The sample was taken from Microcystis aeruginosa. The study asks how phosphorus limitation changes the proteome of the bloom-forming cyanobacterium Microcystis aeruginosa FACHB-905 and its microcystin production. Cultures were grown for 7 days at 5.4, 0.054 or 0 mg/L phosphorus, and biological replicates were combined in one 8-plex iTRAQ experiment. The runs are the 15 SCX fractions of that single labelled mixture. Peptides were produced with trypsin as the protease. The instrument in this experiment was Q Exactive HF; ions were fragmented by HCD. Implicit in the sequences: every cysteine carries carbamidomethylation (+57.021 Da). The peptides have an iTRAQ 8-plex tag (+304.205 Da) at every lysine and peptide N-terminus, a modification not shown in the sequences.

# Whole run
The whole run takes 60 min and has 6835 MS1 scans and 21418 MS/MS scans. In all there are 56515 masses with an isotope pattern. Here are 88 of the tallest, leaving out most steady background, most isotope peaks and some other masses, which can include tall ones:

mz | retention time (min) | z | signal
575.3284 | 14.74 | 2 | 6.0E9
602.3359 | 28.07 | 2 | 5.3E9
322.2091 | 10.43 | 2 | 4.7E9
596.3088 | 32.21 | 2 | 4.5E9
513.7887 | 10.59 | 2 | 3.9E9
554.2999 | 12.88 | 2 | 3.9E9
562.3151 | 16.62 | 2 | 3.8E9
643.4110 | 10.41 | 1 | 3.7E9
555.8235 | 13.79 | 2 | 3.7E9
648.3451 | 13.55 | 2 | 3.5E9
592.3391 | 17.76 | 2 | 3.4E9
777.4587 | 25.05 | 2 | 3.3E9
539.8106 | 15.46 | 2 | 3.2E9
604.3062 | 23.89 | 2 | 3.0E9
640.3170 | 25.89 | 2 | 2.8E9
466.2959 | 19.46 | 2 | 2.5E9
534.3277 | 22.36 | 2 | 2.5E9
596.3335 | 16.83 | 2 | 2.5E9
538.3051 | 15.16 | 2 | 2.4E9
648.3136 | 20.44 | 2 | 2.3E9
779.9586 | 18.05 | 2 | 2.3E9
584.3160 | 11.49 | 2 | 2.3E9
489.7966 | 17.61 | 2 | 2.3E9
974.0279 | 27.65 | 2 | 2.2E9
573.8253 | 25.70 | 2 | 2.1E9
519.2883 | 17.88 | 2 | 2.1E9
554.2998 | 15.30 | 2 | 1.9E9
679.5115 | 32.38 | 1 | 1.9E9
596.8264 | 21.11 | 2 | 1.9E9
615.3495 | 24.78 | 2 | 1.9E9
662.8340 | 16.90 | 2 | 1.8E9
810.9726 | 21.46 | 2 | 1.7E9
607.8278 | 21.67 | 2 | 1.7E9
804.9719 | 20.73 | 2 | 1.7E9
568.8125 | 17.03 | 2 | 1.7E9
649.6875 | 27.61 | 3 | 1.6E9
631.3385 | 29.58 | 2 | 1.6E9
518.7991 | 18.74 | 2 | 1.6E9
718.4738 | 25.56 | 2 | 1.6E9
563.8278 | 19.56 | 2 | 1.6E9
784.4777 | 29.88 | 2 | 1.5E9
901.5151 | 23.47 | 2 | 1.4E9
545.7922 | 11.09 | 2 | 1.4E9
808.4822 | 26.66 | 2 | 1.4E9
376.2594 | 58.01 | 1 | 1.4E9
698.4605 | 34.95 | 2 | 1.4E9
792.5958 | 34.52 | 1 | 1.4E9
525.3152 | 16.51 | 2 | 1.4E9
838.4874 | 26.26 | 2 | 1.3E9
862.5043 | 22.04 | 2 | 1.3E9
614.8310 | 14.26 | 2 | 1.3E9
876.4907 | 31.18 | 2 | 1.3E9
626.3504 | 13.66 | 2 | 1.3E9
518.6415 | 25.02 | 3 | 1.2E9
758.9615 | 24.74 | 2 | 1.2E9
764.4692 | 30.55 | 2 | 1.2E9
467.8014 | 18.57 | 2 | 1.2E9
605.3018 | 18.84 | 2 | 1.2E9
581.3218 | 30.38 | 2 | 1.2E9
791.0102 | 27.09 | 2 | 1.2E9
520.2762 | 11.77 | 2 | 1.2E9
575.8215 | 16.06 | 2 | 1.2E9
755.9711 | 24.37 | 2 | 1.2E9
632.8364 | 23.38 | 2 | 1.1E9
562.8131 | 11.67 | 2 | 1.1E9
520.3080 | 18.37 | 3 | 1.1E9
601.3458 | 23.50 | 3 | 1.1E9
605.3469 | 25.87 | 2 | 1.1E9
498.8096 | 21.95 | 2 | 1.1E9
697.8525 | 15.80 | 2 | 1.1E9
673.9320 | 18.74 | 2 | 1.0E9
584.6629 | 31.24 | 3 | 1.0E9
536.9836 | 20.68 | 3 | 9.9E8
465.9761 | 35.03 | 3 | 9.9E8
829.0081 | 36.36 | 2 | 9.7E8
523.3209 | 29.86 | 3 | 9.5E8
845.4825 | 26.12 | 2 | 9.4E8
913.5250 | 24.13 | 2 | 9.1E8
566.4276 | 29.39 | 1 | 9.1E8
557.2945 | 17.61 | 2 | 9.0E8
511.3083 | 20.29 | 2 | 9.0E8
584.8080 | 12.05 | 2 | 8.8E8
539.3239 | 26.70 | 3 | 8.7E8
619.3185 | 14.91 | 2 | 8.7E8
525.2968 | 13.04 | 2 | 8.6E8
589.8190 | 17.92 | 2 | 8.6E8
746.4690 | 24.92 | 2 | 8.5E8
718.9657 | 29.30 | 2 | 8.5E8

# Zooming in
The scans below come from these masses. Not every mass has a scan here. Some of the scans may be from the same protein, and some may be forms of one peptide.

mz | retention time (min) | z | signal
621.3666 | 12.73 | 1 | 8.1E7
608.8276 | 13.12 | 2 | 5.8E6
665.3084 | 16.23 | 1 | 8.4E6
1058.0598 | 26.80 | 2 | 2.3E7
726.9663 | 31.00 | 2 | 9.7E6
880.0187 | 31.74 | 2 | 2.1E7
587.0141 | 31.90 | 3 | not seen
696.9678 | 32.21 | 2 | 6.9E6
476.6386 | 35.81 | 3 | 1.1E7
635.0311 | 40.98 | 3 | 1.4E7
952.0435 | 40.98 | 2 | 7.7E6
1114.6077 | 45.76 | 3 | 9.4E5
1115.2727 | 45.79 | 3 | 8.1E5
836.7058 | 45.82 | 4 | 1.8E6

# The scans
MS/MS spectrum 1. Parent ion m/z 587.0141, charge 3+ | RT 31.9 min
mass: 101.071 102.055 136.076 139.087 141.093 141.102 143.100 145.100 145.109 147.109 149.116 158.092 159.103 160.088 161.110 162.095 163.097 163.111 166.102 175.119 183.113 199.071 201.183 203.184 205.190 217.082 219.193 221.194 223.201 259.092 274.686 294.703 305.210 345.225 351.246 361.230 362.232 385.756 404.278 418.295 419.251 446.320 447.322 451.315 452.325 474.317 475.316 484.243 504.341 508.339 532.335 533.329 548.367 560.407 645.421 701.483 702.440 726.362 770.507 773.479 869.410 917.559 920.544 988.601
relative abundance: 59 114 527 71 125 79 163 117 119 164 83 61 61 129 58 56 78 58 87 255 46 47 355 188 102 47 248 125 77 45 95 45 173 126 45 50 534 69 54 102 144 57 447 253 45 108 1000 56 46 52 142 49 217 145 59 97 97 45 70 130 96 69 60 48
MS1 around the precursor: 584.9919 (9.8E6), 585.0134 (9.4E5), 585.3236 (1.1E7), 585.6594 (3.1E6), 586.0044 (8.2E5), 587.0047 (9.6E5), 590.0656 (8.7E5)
Putative peptide: NLIGAFYQPK
Probability: 99%
Alternatives: none found
From: 3-dehydroquinate synthase (aroB, B0JID6)
Assigned peaks: 451.315 y1, 548.367 y2, 274.686 y2 2+, 419.251 b1, 532.335 b2, 645.421 b3, 702.440 b4, 773.479 b5, 920.544 b6, 504.341 a2, 101.071 immonium Q, 136.076 immonium Y, 305.210 intact tag

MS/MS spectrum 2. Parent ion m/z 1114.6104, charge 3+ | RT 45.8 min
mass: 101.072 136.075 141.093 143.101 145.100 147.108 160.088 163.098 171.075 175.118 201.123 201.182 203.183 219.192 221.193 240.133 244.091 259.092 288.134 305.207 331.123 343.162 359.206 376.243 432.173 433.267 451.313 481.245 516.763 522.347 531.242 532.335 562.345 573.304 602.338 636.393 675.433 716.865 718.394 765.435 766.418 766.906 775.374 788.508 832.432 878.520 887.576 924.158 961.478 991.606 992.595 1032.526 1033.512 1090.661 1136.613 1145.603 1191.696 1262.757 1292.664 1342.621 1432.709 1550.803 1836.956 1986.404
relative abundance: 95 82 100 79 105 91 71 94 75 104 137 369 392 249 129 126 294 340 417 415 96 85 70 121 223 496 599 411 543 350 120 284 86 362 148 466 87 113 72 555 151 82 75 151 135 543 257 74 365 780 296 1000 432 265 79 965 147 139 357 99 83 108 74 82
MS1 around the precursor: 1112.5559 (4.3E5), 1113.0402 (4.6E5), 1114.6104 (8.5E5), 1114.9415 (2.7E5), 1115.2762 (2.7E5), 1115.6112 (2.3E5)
Putative peptide: QVGENEAIFGTVTSQDVATVILENAK
Probability: 90%
Alternatives: none found
From: Large ribosomal subunit protein bL9 (rplI, B0JQ94)
Assigned peaks: 451.313 y1, 522.347 y2, 636.393 y3, 765.435 y4, 878.520 y5, 991.606 y6, 1090.661 y7, 1191.696 y8, 1262.757 y9, 433.267 b1, 532.335 b2, 718.394 b4, 832.432 b5, 961.478 b6, 1032.526 b7, 1145.603 b8, 1292.664 b9, 1432.709 b11-H2O, 201.123 internal-TV, 244.091 internal-EN, 331.123 internal-SQD, 305.207 intact tag

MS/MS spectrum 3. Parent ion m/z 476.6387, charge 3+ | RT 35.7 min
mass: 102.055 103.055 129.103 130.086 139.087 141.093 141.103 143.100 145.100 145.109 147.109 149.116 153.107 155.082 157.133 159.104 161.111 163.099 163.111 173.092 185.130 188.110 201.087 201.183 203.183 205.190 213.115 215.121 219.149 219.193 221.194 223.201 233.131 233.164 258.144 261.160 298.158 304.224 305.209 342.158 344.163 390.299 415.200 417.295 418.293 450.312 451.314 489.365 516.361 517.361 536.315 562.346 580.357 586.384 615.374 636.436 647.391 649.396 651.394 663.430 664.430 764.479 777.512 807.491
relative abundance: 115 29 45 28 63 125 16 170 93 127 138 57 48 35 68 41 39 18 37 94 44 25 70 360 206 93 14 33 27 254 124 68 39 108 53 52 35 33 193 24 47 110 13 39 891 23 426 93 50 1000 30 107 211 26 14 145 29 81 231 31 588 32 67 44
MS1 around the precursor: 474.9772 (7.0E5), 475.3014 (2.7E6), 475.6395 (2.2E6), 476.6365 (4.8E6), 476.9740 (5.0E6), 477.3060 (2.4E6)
Putative peptide: LVFLAQ[+0.9840]K
Probability: 99%
Alternatives: none found
From: Poly(3-hydroxyalkanoate) polymerase subunit PhaE (phaE, B0JWT9)
Assigned peaks: 451.314 y1, 580.357 y2, 651.394 y3, 764.479 y4, 418.293 b1, 517.361 b2, 664.430 b3, 777.512 b4, 562.346 y2-H2O, 390.299 a1, 489.365 a2, 636.436 a3, 173.092 internal-AQ[+0.9840]-CO, 201.087 internal-AQ[+0.9840], 233.164 internal-FL-CO, 261.160 internal-FL, 305.209 intact tag

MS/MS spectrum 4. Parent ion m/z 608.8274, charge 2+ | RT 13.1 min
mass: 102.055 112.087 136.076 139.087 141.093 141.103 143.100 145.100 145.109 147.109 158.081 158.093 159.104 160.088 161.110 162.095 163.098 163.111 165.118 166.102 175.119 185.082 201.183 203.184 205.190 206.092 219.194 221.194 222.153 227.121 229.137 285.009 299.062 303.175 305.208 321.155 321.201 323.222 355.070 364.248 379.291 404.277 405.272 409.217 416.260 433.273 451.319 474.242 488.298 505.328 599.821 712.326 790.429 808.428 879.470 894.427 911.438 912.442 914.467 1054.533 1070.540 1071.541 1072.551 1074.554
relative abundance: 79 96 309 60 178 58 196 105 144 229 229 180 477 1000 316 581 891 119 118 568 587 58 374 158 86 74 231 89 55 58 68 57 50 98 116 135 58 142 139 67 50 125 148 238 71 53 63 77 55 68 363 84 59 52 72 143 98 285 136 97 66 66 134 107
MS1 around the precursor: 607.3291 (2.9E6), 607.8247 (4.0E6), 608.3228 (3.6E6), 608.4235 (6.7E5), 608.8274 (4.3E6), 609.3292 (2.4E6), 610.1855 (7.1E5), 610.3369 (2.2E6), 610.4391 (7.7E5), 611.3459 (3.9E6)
Putative peptide: SLSSEAYR
Probability: 95%
Alternatives: none found
From: Uncharacterized protein (MAE_37550, B0JPK3)
Assigned peaks: 175.119 y1, 409.217 y3, 712.326 y6, 505.328 b2, 808.428 b5, 879.470 b6, 158.093 y1-NH3, 321.155 y2-NH3, 790.429 b5-H2O, 364.248 a1, 599.821 parent-H2O 2+, 102.055 immonium E, 112.087 immonium R-NH3, 136.076 immonium Y

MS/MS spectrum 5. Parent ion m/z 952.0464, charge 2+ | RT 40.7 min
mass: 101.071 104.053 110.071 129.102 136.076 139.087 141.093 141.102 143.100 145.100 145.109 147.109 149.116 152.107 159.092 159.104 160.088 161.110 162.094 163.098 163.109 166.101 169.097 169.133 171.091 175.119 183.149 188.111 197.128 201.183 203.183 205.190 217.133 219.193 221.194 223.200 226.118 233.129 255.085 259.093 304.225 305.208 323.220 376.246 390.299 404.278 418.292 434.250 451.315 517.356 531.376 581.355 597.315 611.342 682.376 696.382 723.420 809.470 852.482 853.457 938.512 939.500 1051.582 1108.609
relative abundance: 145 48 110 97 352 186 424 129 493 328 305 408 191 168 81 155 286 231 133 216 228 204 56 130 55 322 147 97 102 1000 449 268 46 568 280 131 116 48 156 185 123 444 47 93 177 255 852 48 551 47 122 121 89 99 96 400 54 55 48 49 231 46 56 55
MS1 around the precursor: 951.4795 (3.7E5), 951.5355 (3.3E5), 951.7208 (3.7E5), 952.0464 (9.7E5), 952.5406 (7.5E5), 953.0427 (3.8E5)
Putative peptide: LYDLELGIACK
Probability: 99%
Alternatives: none found
From: Thiamine-phosphate synthase (thiE, B0JSC4)
Assigned peaks: 451.315 y1, 611.342 y2, 682.376 y3, 852.482 y5, 418.292 b1, 581.355 b2, 696.382 b3, 809.470 b4, 938.512 b5, 1051.582 b6, 1108.609 b7, 390.299 a1, 136.076 immonium Y, 305.208 intact tag

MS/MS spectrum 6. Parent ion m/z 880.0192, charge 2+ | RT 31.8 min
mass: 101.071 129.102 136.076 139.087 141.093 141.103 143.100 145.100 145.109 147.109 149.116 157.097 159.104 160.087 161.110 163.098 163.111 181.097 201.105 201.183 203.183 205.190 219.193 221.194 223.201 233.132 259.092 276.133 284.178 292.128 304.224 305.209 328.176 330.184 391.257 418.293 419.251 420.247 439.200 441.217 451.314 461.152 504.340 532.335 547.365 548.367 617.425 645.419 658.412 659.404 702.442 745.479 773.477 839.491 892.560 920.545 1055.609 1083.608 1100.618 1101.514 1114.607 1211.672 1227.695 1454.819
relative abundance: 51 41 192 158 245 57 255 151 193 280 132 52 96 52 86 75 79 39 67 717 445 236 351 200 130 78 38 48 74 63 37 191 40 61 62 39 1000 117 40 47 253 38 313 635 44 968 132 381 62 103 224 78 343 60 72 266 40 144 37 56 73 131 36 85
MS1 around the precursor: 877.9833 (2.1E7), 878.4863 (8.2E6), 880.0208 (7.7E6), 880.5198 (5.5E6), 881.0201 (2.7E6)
The same neutral mass as scan 1, in a different charge state and at about the same time. The peaks in common include that scan's b1, b2, b3, b4, b5, b6, y1 and y2.
Putative peptide: NLIGAFYQPK
Probability: 99%
Alternatives: none found
From: 3-dehydroquinate synthase (aroB, B0JID6)
Assigned peaks: 451.314 y1, 548.367 y2, 839.491 y4, 1114.607 y7, 1227.695 y8, 419.251 b1, 532.335 b2, 645.419 b3, 702.442 b4, 773.477 b5, 920.545 b6, 1083.608 b7, 1211.672 b8, 658.412 y3-H2O, 659.404 y3-NH3, 391.257 a1, 504.340 a2, 617.425 a3, 745.479 a5, 1055.609 a7, 276.133 internal-GAF, 292.128 internal-YQ, 101.071 immonium Q, 136.076 immonium Y, 305.209 intact tag

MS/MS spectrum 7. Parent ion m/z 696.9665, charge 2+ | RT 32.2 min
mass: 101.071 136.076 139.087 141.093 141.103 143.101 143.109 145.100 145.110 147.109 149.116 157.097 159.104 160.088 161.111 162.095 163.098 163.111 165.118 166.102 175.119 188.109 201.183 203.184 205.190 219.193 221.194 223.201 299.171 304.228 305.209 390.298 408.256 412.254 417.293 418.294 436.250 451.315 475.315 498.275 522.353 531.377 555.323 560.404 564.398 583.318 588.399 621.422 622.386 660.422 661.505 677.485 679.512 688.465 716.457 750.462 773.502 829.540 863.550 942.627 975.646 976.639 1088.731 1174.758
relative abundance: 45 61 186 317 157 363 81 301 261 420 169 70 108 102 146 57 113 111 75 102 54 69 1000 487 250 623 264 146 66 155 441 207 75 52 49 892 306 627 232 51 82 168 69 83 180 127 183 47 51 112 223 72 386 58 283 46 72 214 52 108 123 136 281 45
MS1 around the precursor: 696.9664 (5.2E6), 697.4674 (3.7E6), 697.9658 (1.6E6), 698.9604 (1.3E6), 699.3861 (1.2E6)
Putative peptide: LGLQLLK
Probability: 90%
Alternatives: none found
From: Aspartyl protease (MAE_15820, B0JV70)
Assigned peaks: 451.315 y1, 564.398 y2, 677.485 y3, 975.646 y6, 418.294 b1, 475.315 b2, 588.399 b3, 716.457 b4, 829.540 b5, 942.627 b6, 390.298 a1, 560.404 a3, 688.465 a4, 299.171 internal-GLQ, 412.254 internal-GLQL, 101.071 immonium Q, 305.209 intact tag

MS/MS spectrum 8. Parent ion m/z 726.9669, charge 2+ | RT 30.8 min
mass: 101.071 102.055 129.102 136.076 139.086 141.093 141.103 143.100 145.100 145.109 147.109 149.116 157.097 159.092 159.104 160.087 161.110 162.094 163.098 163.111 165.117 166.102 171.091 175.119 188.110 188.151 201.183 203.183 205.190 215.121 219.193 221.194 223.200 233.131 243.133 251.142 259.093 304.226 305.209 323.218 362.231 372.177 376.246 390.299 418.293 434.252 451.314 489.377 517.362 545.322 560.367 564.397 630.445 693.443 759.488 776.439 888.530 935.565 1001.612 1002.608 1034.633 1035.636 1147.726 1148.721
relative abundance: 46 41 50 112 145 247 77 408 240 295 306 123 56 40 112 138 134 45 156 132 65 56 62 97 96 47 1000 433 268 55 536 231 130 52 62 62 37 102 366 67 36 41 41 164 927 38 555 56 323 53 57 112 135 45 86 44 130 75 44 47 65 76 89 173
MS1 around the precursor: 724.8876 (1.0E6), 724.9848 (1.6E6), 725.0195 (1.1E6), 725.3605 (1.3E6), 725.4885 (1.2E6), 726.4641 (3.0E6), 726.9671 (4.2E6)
Putative peptide: LVLEEIK with an M+1 precursor
Probability: 99%
Alternatives: none found
From: Hemolysin secretion protein (MAE_54560, B0JGL2)
Assigned peaks: 451.314 y1, 564.397 y2, 693.443 y3, 935.565 y5, 1034.633 y6, 418.293 b1, 517.362 b2, 630.445 b3, 759.488 b4, 888.530 b5, 1001.612 b6, 390.299 a1, 372.177 internal-LEE, 102.055 immonium E, 305.209 intact tag, 1002.608 b6 iso1, 1035.636 y6 iso1

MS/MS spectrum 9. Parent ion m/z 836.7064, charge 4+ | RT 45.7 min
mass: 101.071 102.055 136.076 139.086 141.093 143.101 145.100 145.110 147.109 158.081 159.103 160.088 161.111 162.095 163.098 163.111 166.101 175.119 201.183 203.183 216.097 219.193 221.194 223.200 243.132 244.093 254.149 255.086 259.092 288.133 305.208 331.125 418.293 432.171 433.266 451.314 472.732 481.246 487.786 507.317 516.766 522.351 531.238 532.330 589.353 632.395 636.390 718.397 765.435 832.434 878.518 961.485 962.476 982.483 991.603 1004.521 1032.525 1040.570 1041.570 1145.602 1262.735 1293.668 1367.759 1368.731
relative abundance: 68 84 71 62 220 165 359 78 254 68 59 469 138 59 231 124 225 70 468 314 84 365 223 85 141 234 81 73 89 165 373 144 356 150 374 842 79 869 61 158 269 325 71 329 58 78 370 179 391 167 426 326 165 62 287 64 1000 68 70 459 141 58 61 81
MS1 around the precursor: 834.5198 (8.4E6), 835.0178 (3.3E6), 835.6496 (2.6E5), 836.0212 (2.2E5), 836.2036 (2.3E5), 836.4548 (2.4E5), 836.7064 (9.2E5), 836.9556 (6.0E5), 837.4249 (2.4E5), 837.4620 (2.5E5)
Putative peptide: QVGENEAIFGTVTSQDVATVILENAK with an M+2 precursor
Probability: 98%
Alternatives: none found
From: Large ribosomal subunit protein bL9 (rplI, B0JQ94)
Assigned peaks: 451.314 y1, 522.351 y2, 636.390 y3, 765.435 y4, 878.518 y5, 991.603 y6, 1262.735 y9, 433.266 b1, 532.330 b2, 589.353 b3, 718.397 b4, 832.434 b5, 961.485 b6, 1032.525 b7, 1145.602 b8, 487.786 y6-NH3 2+, 1004.521 a7, 216.097 internal-SQ, 243.132 internal-LE, 244.093 internal-EN, 432.171 internal-TSQD, 101.071 immonium Q, 102.055 immonium E, 305.208 intact tag

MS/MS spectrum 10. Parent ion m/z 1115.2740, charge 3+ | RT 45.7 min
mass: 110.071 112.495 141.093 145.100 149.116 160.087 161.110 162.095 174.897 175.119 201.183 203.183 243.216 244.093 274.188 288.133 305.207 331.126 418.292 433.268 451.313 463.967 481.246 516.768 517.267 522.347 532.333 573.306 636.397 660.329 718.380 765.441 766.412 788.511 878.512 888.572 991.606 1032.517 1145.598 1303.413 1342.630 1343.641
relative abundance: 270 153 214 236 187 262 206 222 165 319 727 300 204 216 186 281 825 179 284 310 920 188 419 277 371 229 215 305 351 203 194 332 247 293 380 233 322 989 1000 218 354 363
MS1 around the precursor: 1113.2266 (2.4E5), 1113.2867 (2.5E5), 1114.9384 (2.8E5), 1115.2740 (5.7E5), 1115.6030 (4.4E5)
Putative peptide: QVGENEAIFGTVTSQDVATVILENAK with an M+2 precursor
Probability: 90%
Alternatives: none found
From: Large ribosomal subunit protein bL9 (rplI, B0JQ94)
Assigned peaks: 451.313 y1, 522.347 y2, 636.397 y3, 765.441 y4, 878.512 y5, 991.606 y6, 433.268 b1, 532.333 b2, 1032.517 b7, 1145.598 b8, 305.207 intact tag

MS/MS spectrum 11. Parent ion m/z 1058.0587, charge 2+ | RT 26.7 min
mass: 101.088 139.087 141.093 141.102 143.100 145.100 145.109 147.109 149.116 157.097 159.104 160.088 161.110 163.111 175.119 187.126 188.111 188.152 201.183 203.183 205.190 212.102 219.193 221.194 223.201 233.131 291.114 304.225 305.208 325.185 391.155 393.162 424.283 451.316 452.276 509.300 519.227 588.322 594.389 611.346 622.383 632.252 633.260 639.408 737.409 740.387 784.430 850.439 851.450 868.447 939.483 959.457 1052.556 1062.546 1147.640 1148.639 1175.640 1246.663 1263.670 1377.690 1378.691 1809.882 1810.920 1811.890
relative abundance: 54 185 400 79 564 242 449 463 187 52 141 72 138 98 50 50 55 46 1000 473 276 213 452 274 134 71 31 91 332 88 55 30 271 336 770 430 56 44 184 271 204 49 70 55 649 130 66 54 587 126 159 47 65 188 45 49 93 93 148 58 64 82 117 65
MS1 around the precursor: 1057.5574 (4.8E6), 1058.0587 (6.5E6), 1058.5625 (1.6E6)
Putative peptide: FGLDNPDLAQECK
Probability: 90%
Alternatives: none found
From: Thiamine-phosphate synthase (thiE, B0JSC4)
Assigned peaks: 451.316 y1, 611.346 y2, 740.387 y3, 868.447 y4, 939.483 y5, 1052.556 y6, 1378.691 y9, 452.276 b1, 509.300 b2, 622.383 b3, 737.409 b4, 851.450 b5, 850.439 y4-H2O, 424.283 a1, 594.389 a3, 305.208 intact tag

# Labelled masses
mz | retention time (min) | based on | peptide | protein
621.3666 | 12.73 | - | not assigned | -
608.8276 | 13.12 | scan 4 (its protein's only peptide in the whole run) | SLSSEAYR | Uncharacterized protein (B0JPK3) (rests on one peptide)
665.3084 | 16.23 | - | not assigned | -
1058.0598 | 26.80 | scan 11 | FGLDNPDLAQECK | thiE
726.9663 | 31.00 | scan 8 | LVLEEIK with an M+1 precursor | Hemolysin secretion protein (B0JGL2)
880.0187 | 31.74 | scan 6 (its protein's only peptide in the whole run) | NLIGAFYQPK | aroB (rests on one peptide)
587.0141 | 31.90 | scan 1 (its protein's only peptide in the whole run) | NLIGAFYQPK | aroB (rests on one peptide)
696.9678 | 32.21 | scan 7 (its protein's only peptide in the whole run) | LGLQLLK | Aspartyl protease (B0JV70) (rests on one peptide)
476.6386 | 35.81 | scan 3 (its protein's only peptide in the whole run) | LVFLAQ[+0.9840]K | phaE (rests on one peptide)
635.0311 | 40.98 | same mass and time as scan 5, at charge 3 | LYDLELGIACK | thiE
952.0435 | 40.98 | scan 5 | LYDLELGIACK | thiE
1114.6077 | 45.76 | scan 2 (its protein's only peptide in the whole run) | QVGENEAIFGTVTSQDVATVILENAK | rplI (rests on one peptide)
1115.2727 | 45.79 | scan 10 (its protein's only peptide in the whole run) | QVGENEAIFGTVTSQDVATVILENAK with an M+2 precursor | rplI (rests on one peptide)
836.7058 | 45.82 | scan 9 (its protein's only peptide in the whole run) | QVGENEAIFGTVTSQDVATVILENAK with an M+2 precursor | rplI (rests on one peptide)

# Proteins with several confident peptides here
- Scans 5 and 11: 2 peptides of Thiamine-phosphate synthase (thiE, B0JSC4). These scans cover residues 32-44 and 107-117 of its 338 residues.